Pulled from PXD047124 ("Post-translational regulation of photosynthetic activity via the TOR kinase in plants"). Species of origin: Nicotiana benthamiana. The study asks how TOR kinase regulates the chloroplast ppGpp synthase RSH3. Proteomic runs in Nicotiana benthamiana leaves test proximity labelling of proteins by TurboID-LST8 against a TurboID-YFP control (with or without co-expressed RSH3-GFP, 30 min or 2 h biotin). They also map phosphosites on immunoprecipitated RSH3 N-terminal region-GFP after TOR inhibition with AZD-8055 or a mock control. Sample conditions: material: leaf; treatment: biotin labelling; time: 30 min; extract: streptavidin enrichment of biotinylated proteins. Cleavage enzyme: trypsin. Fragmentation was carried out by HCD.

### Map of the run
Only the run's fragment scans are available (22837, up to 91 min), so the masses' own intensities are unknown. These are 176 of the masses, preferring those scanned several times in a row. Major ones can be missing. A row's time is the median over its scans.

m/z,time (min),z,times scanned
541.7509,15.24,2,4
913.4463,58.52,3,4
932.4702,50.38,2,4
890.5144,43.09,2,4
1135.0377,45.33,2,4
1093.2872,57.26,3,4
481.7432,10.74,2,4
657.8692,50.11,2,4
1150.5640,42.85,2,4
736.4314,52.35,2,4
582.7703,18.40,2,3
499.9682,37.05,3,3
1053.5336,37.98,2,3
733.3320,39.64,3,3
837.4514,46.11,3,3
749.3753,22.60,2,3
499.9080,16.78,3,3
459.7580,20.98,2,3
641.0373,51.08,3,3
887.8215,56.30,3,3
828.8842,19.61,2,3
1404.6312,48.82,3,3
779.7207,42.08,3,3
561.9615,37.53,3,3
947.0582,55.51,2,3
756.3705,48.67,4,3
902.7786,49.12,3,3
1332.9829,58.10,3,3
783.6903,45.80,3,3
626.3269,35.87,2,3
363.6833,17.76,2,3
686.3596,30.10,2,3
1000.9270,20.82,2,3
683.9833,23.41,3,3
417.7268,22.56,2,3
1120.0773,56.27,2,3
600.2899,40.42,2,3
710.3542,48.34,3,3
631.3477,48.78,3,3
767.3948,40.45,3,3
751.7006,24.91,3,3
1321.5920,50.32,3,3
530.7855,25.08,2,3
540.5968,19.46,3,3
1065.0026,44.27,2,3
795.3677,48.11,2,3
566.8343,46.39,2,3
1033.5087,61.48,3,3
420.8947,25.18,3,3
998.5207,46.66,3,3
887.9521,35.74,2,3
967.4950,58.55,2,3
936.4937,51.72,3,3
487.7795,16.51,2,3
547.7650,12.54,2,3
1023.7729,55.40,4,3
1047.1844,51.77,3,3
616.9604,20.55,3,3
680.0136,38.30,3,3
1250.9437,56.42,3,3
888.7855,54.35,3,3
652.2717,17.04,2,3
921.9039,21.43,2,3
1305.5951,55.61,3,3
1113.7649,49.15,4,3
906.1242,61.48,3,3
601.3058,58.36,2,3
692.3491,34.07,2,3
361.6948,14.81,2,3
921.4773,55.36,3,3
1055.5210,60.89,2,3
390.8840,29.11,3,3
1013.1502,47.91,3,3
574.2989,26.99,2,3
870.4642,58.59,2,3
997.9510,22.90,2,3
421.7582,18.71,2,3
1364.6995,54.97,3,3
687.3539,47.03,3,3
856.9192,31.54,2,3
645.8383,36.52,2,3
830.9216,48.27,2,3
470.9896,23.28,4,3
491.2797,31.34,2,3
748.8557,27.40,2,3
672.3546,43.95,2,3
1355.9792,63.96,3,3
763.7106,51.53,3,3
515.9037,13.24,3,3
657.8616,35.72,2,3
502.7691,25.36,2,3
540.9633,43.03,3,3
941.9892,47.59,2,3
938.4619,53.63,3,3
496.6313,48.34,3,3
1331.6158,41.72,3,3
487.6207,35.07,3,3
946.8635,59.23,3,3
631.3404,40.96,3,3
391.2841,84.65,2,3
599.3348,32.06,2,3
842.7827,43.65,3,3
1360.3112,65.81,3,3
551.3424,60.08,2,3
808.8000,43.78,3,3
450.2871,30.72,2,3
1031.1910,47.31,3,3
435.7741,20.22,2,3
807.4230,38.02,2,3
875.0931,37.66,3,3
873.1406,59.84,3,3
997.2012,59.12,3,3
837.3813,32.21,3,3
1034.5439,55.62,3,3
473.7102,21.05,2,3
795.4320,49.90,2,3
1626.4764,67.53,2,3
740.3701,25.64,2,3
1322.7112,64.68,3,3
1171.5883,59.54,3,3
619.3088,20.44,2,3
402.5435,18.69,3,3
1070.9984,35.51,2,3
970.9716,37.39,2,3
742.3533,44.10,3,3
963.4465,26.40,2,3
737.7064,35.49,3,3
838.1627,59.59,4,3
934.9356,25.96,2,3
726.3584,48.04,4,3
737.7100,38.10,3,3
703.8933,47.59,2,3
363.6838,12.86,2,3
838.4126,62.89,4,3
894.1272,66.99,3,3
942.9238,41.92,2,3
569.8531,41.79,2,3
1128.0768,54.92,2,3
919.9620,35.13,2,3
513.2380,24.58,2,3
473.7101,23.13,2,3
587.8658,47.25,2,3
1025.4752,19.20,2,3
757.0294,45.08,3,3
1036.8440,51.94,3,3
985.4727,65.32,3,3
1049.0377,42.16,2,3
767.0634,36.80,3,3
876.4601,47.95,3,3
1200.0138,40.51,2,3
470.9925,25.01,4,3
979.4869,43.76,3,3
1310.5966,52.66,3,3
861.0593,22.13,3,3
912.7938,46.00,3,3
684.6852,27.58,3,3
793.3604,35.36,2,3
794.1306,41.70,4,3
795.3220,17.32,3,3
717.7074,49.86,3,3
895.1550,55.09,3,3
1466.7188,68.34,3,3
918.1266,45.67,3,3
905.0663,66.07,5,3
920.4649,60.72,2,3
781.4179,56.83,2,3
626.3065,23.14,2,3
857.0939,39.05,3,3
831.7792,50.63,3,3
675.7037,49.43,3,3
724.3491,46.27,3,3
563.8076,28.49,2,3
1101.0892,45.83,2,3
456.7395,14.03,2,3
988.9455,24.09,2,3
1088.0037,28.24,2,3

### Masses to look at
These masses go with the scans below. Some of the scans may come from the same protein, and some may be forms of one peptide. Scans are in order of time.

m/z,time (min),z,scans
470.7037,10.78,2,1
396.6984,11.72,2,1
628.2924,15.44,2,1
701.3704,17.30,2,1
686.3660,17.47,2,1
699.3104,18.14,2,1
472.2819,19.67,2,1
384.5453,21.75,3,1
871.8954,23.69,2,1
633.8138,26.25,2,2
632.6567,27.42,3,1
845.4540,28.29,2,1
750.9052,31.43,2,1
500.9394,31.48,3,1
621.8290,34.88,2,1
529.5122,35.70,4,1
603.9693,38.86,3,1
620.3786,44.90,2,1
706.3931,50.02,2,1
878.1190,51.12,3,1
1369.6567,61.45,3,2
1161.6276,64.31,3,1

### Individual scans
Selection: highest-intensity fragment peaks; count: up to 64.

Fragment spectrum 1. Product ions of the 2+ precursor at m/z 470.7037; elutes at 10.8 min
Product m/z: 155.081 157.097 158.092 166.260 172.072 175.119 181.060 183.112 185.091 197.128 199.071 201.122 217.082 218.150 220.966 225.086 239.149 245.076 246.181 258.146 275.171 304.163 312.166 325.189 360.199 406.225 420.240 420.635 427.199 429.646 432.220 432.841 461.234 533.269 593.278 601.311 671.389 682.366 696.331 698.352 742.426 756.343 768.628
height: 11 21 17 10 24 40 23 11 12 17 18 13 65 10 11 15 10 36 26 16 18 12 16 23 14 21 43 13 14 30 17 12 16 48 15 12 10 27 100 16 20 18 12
Call: DEYTQER
Estimated confidence: 0.99
Ions assigned: 696.331 -> y5, 217.082 -> a2, 533.269 -> y4, 175.119 -> y1, 245.076 -> b2, 432.220 -> y3, 158.092 -> y1-NH3, 304.163 -> y2

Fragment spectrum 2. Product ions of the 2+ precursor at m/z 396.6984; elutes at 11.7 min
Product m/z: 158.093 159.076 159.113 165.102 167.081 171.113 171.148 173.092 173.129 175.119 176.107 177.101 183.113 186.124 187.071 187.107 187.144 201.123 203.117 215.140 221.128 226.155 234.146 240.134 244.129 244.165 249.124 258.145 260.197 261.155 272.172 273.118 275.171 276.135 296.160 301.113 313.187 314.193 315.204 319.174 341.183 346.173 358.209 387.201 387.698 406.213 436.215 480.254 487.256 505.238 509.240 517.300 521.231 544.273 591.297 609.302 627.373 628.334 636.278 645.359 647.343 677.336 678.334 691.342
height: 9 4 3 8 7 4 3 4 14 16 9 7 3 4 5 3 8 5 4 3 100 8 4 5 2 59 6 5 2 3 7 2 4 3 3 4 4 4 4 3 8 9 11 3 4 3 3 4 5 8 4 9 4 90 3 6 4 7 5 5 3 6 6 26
Call: TFGENPK
Estimated confidence: 0.98
Ions assigned: 221.128 -> a2, 544.273 -> y5, 244.165 -> y2, 691.342 -> y6, 358.209 -> y3, 346.173 -> y6²⁺, 226.155 -> y2-H2O, 341.183 -> y3-NH3, 249.124 -> b2, 487.256 -> y4, 187.071 -> int(GE), 301.113 -> int(GEN), 159.076 -> int(GE-CO), 244.129 -> y4²⁺

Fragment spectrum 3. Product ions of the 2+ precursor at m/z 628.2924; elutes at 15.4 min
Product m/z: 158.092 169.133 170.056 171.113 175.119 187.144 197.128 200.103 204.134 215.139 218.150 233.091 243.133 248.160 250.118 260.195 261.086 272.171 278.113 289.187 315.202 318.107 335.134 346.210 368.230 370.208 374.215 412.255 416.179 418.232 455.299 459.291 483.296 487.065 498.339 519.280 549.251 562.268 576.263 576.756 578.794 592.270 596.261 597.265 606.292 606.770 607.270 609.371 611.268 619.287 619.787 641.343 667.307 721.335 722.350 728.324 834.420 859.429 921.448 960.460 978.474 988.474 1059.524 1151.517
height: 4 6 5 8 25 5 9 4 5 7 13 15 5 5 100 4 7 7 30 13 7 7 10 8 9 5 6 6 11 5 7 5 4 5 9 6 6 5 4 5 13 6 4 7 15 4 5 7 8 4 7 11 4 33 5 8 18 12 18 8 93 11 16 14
Call: NYGSLDSTEAAK
Estimated confidence: 0.99
Ions assigned: 250.118 -> a2, 978.474 -> y10, 721.335 -> y7, 278.113 -> b2, 834.420 -> y8, 921.448 -> y9, 289.187 -> y3, 218.150 -> y2, 335.134 -> b3, 960.460 -> y10-H2O, 619.787 -> parent-NH3²⁺, 318.107 -> b3-NH3, 261.086 -> b2-NH3, 519.280 -> y5, 562.268 -> y11-H2O²⁺, 418.232 -> y4, 619.287 -> parent-H2O²⁺

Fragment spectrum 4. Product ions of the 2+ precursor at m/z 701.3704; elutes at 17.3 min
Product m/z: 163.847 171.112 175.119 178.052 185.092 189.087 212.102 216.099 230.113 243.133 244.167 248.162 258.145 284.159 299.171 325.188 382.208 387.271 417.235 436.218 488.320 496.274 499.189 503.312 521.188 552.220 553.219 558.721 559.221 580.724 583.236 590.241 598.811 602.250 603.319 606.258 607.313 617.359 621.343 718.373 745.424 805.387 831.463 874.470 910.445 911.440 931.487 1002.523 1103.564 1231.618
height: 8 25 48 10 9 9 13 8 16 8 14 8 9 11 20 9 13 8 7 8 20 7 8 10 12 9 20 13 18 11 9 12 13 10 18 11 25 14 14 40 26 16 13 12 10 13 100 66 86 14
Call: AVQTAGEQETLVR
Estimated confidence: 0.99
Ions assigned: 931.487 -> y8, 1103.564 -> y10, 1002.523 -> y9, 175.119 -> y1, 745.424 -> y6, 607.313 -> y11-H2O²⁺, 171.112 -> b2, 299.171 -> b3, 488.320 -> y4, 230.113 -> int(QT), 617.359 -> y5, 1231.618 -> y11, 212.102 -> int(QT-H2O), 382.208 -> b4-H2O, 874.470 -> y7, 387.271 -> y3

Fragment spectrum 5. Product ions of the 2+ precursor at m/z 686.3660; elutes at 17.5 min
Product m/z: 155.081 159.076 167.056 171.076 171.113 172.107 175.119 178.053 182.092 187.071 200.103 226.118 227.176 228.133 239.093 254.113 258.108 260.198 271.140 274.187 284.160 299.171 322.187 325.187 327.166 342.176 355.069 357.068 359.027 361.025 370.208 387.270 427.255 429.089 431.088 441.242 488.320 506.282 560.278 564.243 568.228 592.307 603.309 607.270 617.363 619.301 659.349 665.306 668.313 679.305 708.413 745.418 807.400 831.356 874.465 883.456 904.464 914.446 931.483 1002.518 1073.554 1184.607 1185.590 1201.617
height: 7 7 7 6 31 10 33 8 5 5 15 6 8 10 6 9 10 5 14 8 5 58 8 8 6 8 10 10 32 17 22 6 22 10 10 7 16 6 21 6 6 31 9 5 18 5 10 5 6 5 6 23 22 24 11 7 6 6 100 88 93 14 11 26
Call: AVQAAGEQETLVR
Estimated confidence: 0.99
Ions assigned: 931.483 -> y8, 1073.554 -> y10, 1002.518 -> y9, 299.171 -> b3, 175.119 -> y1, 171.113 -> b2, 592.307 -> y11-H2O²⁺, 1201.617 -> y11, 745.418 -> y6, 370.208 -> b4, 617.363 -> y5, 488.320 -> y4, 200.103 -> int(QA), 271.140 -> int(QAA), 874.465 -> y7, 258.108 -> int(EQ), 172.107 -> int(QA-CO), 228.133 -> int(VQ), 274.187 -> y2, 441.242 -> b5, 159.076 -> int(GE-CO), 387.270 -> y3, 914.446 -> y8-NH3, 187.071 -> int(GE)

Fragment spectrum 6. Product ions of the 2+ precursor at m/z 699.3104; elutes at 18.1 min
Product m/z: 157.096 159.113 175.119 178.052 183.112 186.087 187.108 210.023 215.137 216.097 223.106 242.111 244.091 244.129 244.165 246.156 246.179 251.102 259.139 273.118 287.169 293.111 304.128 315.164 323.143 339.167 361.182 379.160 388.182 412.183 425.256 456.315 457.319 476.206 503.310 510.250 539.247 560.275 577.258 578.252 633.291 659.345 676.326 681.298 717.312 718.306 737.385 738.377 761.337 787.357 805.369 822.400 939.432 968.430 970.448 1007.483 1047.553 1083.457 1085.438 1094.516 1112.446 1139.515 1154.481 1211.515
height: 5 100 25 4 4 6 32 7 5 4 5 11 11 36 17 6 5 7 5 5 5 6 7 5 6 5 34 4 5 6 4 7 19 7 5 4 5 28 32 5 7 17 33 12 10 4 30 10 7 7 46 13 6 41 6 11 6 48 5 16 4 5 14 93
Call: SVGADYEVTDGER
Estimated confidence: 0.99
Ions assigned: 159.113 -> a2, 1211.515 -> y11, 1083.457 -> y9, 805.369 -> y7, 968.430 -> y8, 244.129 -> b3, 361.182 -> y3, 676.326 -> y6, 577.258 -> y5, 187.108 -> b2, 175.119 -> y1, 244.091 -> int(GAD), 476.206 -> y4, 787.357 -> y7-H2O, 293.111 -> int(YE), 412.183 -> b5-H2O, 315.164 -> b4, 287.169 -> a4, 157.096 -> int(VG)

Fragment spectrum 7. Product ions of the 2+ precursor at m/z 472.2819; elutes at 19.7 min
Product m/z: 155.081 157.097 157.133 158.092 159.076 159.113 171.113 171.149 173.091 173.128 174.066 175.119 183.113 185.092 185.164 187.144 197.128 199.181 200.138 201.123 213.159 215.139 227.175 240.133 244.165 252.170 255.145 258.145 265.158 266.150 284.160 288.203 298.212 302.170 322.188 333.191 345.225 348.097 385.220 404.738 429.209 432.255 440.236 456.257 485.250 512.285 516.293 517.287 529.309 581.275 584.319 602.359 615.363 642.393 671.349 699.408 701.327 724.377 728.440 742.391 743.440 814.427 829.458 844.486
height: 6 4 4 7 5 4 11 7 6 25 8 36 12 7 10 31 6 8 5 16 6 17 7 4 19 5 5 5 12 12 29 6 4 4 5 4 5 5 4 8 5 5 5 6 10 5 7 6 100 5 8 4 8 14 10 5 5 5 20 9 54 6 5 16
Call: VTTLPSGLR
Estimated confidence: 0.99
Ions assigned: 529.309 -> y5, 743.440 -> y7, 175.119 -> y1, 187.144 -> int(TL-CO), 284.160 -> b3-H2O, 173.128 -> a2, 215.139 -> int(TL), 844.486 -> y8, 201.123 -> b2, 642.393 -> y6, 183.113 -> b2-H2O, 265.158 -> y5²⁺, 171.113 -> int(GL), 158.092 -> y1-NH3, 185.092 -> int(PS), 197.128 -> int(TL-H2O), 288.203 -> y2, 512.285 -> y5-NH3, 345.225 -> y3, 258.145 -> int(SGL), 432.255 -> y4, 240.133 -> int(SGL-H2O), 157.097 -> int(PS-CO), 302.170 -> b3

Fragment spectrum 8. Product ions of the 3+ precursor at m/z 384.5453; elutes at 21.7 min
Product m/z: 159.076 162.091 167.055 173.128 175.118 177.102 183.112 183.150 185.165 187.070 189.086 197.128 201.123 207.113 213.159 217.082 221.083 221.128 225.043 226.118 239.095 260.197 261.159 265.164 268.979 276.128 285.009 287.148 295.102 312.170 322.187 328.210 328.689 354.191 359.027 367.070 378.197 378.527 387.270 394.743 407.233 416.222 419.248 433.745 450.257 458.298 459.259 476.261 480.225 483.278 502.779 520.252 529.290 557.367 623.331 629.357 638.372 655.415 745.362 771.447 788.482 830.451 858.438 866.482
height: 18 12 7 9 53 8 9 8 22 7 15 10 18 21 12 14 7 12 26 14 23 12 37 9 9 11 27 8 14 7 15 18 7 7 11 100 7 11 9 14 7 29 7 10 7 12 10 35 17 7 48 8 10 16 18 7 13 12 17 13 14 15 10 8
Call: GEVDINHLVR
Estimated confidence: 0.90
Ions assigned: 175.118 -> y1, 159.076 -> a2, 638.372 -> y5, 433.745 -> y7²⁺, 387.270 -> y3, 866.482 -> y7, 187.070 -> b2, 483.278 -> y8²⁺

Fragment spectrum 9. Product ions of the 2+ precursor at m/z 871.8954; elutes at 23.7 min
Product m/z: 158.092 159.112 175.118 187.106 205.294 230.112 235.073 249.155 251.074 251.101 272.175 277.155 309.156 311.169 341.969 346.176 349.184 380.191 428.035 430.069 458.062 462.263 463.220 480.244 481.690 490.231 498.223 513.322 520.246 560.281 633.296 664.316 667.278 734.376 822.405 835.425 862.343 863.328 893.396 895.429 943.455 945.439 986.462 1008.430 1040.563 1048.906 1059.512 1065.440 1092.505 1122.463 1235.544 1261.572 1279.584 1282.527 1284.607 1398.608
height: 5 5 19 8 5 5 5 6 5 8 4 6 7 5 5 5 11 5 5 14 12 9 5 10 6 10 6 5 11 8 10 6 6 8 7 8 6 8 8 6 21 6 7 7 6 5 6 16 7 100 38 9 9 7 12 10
Call: LGSSYLGGDDNSDLSSR
Estimated confidence: 0.99
Ions assigned: 1122.463 -> y11, 1235.544 -> y12, 175.118 -> y1, 1065.440 -> y10, 349.184 -> y3, 1398.608 -> y13, 490.231 -> b5-H2O, 462.263 -> y4, 893.396 -> y8, 251.101 -> int(SY), 1008.430 -> y9, 664.316 -> y6, 277.155 -> int(YL), 158.092 -> y1-NH3

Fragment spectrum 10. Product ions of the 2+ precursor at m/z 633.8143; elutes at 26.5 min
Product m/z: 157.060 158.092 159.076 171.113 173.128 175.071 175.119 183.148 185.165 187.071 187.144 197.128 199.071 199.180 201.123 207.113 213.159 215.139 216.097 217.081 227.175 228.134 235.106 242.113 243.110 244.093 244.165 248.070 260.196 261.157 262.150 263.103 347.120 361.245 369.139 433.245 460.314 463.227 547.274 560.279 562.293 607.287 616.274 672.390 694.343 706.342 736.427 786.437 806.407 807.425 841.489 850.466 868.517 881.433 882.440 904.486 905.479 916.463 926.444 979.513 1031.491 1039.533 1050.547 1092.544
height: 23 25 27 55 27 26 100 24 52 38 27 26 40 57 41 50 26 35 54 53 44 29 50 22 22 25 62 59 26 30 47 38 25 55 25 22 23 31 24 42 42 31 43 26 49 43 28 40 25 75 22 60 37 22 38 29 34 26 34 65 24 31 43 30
Call: SSGDILFDTSPK
Estimated confidence: 0.90
Ions assigned: 807.425 -> y7, 244.165 -> y2, 694.343 -> y6, 1092.544 -> y10, 175.071 -> b2, 347.120 -> b4, 547.274 -> y5, 157.060 -> b2-H2O

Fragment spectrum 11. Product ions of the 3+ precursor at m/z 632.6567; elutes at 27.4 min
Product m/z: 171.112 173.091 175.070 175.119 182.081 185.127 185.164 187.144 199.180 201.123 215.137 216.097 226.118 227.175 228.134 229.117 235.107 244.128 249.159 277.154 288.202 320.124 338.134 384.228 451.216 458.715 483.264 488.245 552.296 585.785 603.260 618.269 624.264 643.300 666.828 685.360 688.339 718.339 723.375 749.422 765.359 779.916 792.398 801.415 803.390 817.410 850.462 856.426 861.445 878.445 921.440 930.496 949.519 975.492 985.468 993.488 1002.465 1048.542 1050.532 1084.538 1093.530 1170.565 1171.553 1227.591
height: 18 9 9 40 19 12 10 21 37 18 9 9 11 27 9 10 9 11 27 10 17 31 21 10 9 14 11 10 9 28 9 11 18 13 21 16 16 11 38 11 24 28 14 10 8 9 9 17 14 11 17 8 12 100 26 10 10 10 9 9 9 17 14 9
Call: SSYLINDKPLSC[+57.0215]ETLR
Estimated confidence: 0.99
Ions assigned: 975.492 -> y8, 175.119 -> y1, 723.375 -> y12²⁺, 320.124 -> b3-H2O, 779.916 -> y13²⁺, 765.359 -> y6, 666.828 -> y11²⁺, 338.134 -> b3, 288.202 -> y2, 861.445 -> y14²⁺, 878.445 -> y7, 488.245 -> y8²⁺, 552.296 -> y9²⁺, 451.216 -> b4, 175.070 -> b2

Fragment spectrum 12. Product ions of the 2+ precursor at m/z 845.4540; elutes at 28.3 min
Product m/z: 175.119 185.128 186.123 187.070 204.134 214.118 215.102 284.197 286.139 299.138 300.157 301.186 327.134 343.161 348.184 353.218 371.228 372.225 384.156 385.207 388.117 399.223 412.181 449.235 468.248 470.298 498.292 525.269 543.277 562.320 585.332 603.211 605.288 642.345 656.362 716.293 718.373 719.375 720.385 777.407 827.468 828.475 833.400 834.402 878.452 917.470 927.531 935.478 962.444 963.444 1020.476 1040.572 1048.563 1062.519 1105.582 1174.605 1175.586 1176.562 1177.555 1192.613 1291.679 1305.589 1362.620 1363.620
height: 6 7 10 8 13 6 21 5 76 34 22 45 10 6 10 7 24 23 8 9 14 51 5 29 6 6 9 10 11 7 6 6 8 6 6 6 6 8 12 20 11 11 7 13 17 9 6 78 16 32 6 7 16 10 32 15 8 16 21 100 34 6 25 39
Call: VDALVSGIGTGGTITGSGK
Estimated confidence: 0.99
Ions assigned: 1192.613 -> y14, 935.478 -> y11, 286.139 -> b3, 399.223 -> b4, 1291.679 -> y15, 1105.582 -> y13, 449.235 -> y5, 371.228 -> a4, 300.157 -> int(DAL), 215.102 -> b2, 777.407 -> y9, 878.452 -> y10, 1048.563 -> y12, 1174.605 -> y14-H2O, 204.134 -> y2, 720.385 -> y8, 348.184 -> y4, 186.123 -> y2-H2O, 917.470 -> y11-H2O, 498.292 -> b5, 1175.586 -> y14-NH3, 187.070 -> int(DA), 562.320 -> y6, 185.128 -> int(AL), 468.248 -> y11²⁺, 642.345 -> b7, 470.298 -> a5, 284.197 -> int(ALV)
Probably co-isolated: EEM[+15.9949]SQLTGQNSGDVNVEINVAPGK, charge 3, m/z 844.73; its peaks: 301.186 -> y3, 372.225 -> y4, 585.332 -> y6, 1040.572 -> y10

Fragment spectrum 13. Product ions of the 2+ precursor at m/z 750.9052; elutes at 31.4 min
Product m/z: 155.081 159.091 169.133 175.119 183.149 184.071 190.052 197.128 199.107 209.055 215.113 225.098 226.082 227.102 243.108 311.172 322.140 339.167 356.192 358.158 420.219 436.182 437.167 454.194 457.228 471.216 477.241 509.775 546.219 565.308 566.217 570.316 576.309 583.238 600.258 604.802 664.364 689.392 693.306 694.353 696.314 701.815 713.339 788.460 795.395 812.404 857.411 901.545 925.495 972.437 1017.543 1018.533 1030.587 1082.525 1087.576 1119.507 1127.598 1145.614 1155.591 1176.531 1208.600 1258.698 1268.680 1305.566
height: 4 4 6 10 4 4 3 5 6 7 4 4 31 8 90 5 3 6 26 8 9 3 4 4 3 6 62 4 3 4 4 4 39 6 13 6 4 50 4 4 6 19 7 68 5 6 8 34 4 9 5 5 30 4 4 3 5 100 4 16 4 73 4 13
Call: NQIDEIVLVGGSTR
Estimated confidence: 0.99
Ions assigned: 1145.614 -> y11, 243.108 -> b2, 1258.698 -> y12, 788.460 -> y8, 477.241 -> y5, 689.392 -> y7, 576.309 -> y6, 901.545 -> y9, 226.082 -> b2-NH3, 1030.587 -> y10, 356.192 -> b3, 600.258 -> b5, 175.119 -> y1, 420.219 -> y4, 358.158 -> int(IDE), 713.339 -> b6, 583.238 -> b5-NH3, 696.314 -> b6-NH3, 471.216 -> b4, 339.167 -> b3-NH3, 1127.598 -> y11-H2O, 215.113 -> a2, 454.194 -> b4-NH3, 925.495 -> b8, 225.098 -> b2-H2O, 457.228 -> int(DEIV)

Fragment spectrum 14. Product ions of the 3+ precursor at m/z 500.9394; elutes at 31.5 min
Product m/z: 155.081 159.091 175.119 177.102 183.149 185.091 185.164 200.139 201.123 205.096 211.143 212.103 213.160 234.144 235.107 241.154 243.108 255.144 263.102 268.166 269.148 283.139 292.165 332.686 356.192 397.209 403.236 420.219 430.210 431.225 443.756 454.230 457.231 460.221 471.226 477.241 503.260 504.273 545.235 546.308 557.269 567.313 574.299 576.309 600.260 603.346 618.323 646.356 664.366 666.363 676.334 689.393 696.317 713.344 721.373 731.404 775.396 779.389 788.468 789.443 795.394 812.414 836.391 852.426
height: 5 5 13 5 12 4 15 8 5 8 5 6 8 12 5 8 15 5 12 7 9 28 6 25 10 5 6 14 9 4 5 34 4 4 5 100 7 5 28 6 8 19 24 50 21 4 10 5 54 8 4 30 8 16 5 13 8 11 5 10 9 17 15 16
The same neutral mass as scan 13, in a different charge state and at about the same time. Recurring here: scan 13's b5, b6, y1, y4, y5, y6, y7 and y8.
Call: NQIDEIVLVGGSTR
Estimated confidence: 0.99
Ions assigned: 477.241 -> y5, 576.309 -> y6, 689.393 -> y7, 600.260 -> b5, 812.414 -> b7, 713.344 -> b6, 243.108 -> b2, 420.219 -> y4, 175.119 -> y1, 356.192 -> b3, 795.394 -> b7-NH3, 696.317 -> b6-NH3, 788.468 -> y8, 457.231 -> int(DEIV)
Probably co-isolated: KYPGGAFDPLGYSK, charge 3, m/z 500.59; its peaks: 234.144 -> y2, 292.165 -> b2, 397.209 -> y3, 454.230 -> y4, 503.260 -> b5, 567.313 -> y5, 574.299 -> b6, 664.366 -> y6, 779.389 -> y7, 836.391 -> b8

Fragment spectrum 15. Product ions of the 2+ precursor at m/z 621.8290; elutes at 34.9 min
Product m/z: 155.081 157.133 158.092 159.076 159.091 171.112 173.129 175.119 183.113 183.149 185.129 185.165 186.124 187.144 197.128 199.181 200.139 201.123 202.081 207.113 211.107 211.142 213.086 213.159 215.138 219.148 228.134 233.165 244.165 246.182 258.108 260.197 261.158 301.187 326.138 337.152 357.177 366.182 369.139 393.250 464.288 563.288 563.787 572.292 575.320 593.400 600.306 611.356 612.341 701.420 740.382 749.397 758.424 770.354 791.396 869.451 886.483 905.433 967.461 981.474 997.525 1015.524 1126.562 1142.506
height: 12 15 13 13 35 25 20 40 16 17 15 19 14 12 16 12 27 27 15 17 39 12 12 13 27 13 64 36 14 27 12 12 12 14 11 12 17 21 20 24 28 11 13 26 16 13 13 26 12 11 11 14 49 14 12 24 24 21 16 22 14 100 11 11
Call: VQEQFFAFVK
Estimated confidence: 0.99
Ions assigned: 1015.524 -> y8, 228.134 -> b2, 758.424 -> y6, 211.107 -> b2-NH3, 464.288 -> y4, 246.182 -> y2, 200.139 -> a2, 572.292 -> y9²⁺, 611.356 -> y5, 869.451 -> y7-NH3, 886.483 -> y7, 393.250 -> y3, 366.182 -> int(FFA), 357.177 -> b3, 563.787 -> y9-NH3²⁺, 258.108 -> int(QE), 1126.562 -> y9-NH3, 563.288 -> y9-H2O²⁺

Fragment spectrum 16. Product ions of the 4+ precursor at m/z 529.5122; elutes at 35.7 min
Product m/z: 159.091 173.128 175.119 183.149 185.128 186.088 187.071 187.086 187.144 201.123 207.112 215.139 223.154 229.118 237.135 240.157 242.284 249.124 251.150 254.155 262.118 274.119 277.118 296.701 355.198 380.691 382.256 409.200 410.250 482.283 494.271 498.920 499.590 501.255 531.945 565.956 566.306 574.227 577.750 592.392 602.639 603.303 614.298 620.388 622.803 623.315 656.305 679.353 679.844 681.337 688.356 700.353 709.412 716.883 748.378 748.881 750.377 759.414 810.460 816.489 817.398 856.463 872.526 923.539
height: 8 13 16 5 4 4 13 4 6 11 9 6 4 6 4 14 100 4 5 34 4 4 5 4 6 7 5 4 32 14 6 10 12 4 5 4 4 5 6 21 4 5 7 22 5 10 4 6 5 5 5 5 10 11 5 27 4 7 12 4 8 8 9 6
Call: GSFETVHIQDALGHEFATR
Estimated confidence: 0.90
Ions assigned: 175.119 -> y1, 498.920 -> y13³⁺, 623.315 -> y5, 817.398 -> y7, 614.298 -> y11-NH3²⁺, 380.691 -> y6²⁺, 679.353 -> y12²⁺, 494.271 -> y4, 622.803 -> y11²⁺, 531.945 -> y14³⁺, 409.200 -> y7²⁺, 274.119 -> b3-H2O, 501.255 -> y9²⁺
Probably co-isolated: GRPVPIPGSGM[+15.9949]QLTNIAHVR, charge 4, m/z 529.79; its peaks: 410.250 -> b4, 482.283 -> y4, 620.388 -> b6, 709.412 -> y6, 810.460 -> y7, 923.539 -> y8

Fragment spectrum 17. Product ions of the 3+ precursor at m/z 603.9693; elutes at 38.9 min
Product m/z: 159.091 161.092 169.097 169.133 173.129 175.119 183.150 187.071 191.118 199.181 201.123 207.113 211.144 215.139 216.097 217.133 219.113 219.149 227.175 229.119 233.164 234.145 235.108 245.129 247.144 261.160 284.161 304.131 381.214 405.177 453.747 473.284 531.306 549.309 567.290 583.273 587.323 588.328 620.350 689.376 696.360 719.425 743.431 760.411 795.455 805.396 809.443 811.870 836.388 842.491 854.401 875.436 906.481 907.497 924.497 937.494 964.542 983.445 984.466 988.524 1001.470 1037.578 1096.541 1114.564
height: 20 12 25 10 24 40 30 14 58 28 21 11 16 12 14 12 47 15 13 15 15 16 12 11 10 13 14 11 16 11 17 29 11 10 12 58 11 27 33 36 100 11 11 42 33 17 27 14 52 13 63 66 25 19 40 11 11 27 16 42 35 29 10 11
Call: EAIRDPGDFLLSDFSK
Estimated confidence: 0.90
Ions assigned: 696.360 -> y6, 854.401 -> b8, 583.273 -> y5, 836.388 -> b8-H2O, 1001.470 -> b9, 809.443 -> y7, 381.214 -> y3, 234.145 -> y2, 567.290 -> b5-H2O, 1114.564 -> b10, 1096.541 -> b10-H2O

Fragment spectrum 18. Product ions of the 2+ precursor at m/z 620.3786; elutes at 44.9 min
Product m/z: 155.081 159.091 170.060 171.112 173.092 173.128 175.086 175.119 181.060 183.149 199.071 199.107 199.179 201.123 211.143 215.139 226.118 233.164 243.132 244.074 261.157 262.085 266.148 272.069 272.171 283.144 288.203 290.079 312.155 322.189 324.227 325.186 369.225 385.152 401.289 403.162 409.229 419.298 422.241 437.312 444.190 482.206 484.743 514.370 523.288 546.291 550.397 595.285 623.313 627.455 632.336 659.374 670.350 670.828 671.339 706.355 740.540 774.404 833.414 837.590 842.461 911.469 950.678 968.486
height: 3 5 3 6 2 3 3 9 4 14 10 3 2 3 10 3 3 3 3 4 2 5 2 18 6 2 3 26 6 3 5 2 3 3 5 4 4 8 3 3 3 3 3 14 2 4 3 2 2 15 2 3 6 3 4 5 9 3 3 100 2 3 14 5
Call: EC[+57.0215]LPLIIILR
Estimated confidence: 0.99
Ions assigned: 837.590 -> y7, 290.079 -> b2, 272.069 -> b2-H2O, 627.455 -> y5, 514.370 -> y4, 950.678 -> y8, 183.149 -> int(LP-CO), 211.143 -> int(LP), 740.540 -> y6, 175.119 -> y1, 419.298 -> y7²⁺, 401.289 -> y3, 324.227 -> int(LPL), 262.085 -> a2, 403.162 -> b3, 288.203 -> y2, 385.152 -> b3-H2O, 437.312 -> int(LPLI), 482.206 -> b4-H2O, 550.397 -> int(PLIII), 595.285 -> b5-H2O

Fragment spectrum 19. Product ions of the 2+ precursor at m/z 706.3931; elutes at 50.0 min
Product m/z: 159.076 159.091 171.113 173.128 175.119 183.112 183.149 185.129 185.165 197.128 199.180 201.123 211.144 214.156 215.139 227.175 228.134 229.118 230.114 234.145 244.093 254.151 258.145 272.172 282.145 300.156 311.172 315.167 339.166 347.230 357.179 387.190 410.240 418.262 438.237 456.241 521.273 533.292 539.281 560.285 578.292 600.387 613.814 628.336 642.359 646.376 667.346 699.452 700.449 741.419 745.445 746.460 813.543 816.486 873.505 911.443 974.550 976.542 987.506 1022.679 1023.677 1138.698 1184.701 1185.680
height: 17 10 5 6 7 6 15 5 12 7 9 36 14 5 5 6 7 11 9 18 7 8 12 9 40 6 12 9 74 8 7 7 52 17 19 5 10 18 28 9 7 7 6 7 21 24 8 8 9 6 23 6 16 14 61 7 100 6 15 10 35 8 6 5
Call: [-17.0265]-QGLGVTGAVLDALSK
Estimated confidence: 0.99
Ions assigned: 974.550 -> y10, 339.166 -> b4, 873.505 -> y9, 410.240 -> a5, 282.145 -> b3, 201.123 -> int(VT), 539.281 -> b6, 646.376 -> y6, 745.445 -> y7, 642.359 -> y14-NH3²⁺, 438.237 -> b5, 533.292 -> y5, 234.145 -> y2, 418.262 -> y4, 159.076 -> int(TG), 816.486 -> y8, 258.145 -> int(GVT), 311.172 -> a4, 229.118 -> int(LD), 521.273 -> b6-H2O, 315.167 -> int(GVTG), 230.114 -> int(TGA), 347.230 -> y3, 254.151 -> a3, 667.346 -> b8, 578.292 -> b7-H2O, 228.134 -> int(GLG), 387.190 -> int(DALS), 183.112 -> int(VT-H2O), 300.156 -> int(LDA), 173.128 -> int(VT-CO), 171.113 -> int(GL), 185.129 -> int(AL)

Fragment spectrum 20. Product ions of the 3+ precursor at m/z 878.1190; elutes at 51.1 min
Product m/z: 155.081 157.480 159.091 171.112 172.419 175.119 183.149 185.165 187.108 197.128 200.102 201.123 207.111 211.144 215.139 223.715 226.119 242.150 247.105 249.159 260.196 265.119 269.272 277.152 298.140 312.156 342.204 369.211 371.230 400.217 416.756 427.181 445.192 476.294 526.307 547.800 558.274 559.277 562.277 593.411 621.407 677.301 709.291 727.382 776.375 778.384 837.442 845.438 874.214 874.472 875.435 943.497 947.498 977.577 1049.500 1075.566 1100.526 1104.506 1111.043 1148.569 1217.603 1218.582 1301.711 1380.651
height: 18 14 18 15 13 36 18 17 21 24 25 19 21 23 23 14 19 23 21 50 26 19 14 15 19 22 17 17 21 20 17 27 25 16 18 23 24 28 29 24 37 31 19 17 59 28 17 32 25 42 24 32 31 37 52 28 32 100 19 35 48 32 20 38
Call: DVTELIGNTPLVYLN[+0.9840]NVVDGC[+57.0215]VAR
Estimated confidence: 0.50
Close rivals: DVTELIGNTPLVYLNN[+0.9840]VVDGC[+57.0215]VAR (confidence 0.40)
The site of the modification is ambiguous.
Ions assigned, taking the likeliest candidate: 1104.506 -> y10, 776.375 -> y7, 1217.603 -> y11, 1380.651 -> y12, 175.119 -> y1, 845.438 -> y15²⁺, 677.301 -> y6, 562.277 -> y5, 427.181 -> b4-H2O, 445.192 -> b4, 558.274 -> b5, 875.435 -> y8, 187.108 -> a2, 298.140 -> b3-H2O

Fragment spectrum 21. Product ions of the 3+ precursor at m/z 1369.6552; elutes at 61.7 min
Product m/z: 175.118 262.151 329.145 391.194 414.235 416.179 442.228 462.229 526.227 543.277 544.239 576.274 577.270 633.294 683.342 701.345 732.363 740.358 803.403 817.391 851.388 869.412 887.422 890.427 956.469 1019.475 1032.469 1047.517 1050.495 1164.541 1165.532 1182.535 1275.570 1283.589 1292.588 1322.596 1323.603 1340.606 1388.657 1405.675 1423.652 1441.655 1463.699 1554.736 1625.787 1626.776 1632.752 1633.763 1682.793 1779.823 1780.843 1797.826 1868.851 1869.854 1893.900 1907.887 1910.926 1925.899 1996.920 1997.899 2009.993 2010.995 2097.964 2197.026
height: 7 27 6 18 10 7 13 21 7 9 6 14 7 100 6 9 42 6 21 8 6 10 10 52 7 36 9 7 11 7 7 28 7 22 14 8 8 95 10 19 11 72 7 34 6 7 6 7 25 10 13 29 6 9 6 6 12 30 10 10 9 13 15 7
Call: unassigned

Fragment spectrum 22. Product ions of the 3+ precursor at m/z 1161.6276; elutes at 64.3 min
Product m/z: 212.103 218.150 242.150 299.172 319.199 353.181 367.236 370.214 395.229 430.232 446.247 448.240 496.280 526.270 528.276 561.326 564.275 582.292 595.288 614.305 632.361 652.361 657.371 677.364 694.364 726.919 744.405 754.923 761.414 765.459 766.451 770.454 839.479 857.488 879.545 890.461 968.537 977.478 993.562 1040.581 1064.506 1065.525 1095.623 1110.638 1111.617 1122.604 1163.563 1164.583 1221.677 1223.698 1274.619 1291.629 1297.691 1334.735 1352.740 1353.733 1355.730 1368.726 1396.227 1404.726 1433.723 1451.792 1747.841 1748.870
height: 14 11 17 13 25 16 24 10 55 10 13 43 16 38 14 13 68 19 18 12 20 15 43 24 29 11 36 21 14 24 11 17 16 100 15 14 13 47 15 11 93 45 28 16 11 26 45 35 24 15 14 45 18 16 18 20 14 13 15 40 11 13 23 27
Call: IQGIGAGFIPGVLEVGLIDEVIQVSSEEAIETAK with an M+1 precursor
Estimated confidence: 0.99
Ions assigned: 857.488 -> b9, 1064.506 -> y10, 395.229 -> b4-NH3, 977.478 -> y9, 1163.563 -> y11, 1291.629 -> y12, 448.240 -> y4, 1404.726 -> y13, 744.405 -> b8, 694.364 -> y13-NH3²⁺, 319.199 -> y3, 367.236 -> int(IPGV), 1747.841 -> y16, 632.361 -> y6, 1353.733 -> b14 isotope, 582.292 -> y11²⁺, 1352.740 -> b14, 242.150 -> b2, 839.479 -> b9-H2O, 1110.638 -> b12, 496.280 -> int(PGVLE), 1334.735 -> b14-H2O, 993.562 -> b11-H2O, 1223.698 -> b13, 1274.619 -> y12-NH3, 890.461 -> y8, 761.414 -> y7, 561.326 -> y5, 299.172 -> b3, 218.150 -> y2, 430.232 -> y4-H2O

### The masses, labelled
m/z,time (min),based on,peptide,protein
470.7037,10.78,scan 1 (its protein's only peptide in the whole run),DEYTQER,"Succinate dehydrogenase [ubiquinone] iron-sulfur subunit, mitochondrial (A0A1U7YF66) (rests on one peptide)"
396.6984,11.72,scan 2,TFGENPK,Aldehyde dehydrogenase family 3 member F1-like isoform X1 (A0AC58TS91)
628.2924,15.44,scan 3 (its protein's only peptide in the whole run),NYGSLDSTEAAK,Pollen-specific leucine-rich repeat extensin-like protein 2 (A0A1U7X6K0) (rests on one peptide)
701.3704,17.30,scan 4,AVQTAGEQETLVR,a variant or close relative of AP-1 complex subunit gamma-2 (A0AC58U159)
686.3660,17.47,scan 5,AVQAAGEQETLVR,AP-1 complex subunit gamma-2 (A0AC58U159)
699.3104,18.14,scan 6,SVGADYEVTDGER,a variant or close relative of Coatomer subunit beta'-1 (A0AC58SQQ8)
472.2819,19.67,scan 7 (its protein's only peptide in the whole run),VTTLPSGLR,mitochondrial processing peptidase (A0A1S4B2T3) (rests on one peptide)
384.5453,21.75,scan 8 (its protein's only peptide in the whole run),GEVDINHLVR,Alcohol dehydrogenase 1B (A0A1U7V887) (rests on one peptide)
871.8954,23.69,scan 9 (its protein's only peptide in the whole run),LGSSYLGGDDNSDLSSR,Methyltransferase (A0A1U7VRK9) (rests on one peptide)
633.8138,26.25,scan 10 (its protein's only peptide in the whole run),SSGDILFDTSPK,alpha-glucosidase (A0A1S3XBY8) (rests on one peptide)
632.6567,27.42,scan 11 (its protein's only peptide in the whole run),SSYLINDKPLSC[+57.0215]ETLR,Uncharacterized protein LOC104219737 (A0A1U7W3B8) (rests on one peptide)
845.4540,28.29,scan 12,VDALVSGIGTGGTITGSGK,Cysteine synthase (A0A1U7X0M4)
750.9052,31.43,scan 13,NQIDEIVLVGGSTR,BIP5
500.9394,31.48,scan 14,NQIDEIVLVGGSTR,BIP5
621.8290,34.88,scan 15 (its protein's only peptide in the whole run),VQEQFFAFVK,Probable manganese-transporting ATPase PDR2 (A0A1U7V615) (rests on one peptide)
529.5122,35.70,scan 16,GSFETVHIQDALGHEFATR,40S ribosomal protein S4 (A0A1U7Y472)
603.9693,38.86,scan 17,EAIRDPGDFLLSDFSK,a variant or close relative of E1 ubiquitin-activating enzyme (A0A1U7Z1K3)
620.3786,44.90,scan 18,EC[+57.0215]LPLIIILR,40S ribosomal protein S4 (A0A1U7Y472)
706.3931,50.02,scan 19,[-17.0265]-QGLGVTGAVLDALSK,NtGPDL
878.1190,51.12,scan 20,DVTELIGNTPLVYLN[+0.9840]NVVDGC[+57.0215]VAR (site uncertain),Cysteine synthase (A0A1U7X0M4)
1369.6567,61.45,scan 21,unknown,-
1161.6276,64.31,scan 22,IQGIGAGFIPGVLEVGLIDEVIQVSSEEAIETAK with an M+1 precursor,Cysteine synthase (A0A1U7X0M4)

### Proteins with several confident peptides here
- Scans 4 and 5: 2 peptides of AP-1 complex subunit gamma-2 (LOC107773525, A0AC58U159, Nicotiana tabacum) or of its close relatives.
- Scans 12, 20 and 22: 3 peptides of Cysteine synthase (LOC104232801, A0A1U7X0M4, Nicotiana sylvestris). These scans cover residues 110-133, 275-293 and 325-358 of its 424 residues.
- Scans 16 and 18: 2 peptides of 40S ribosomal protein S4 (LOC104240848, A0A1U7Y472, Nicotiana sylvestris). These scans cover residues 40-49 and 203-221 of its 264 residues.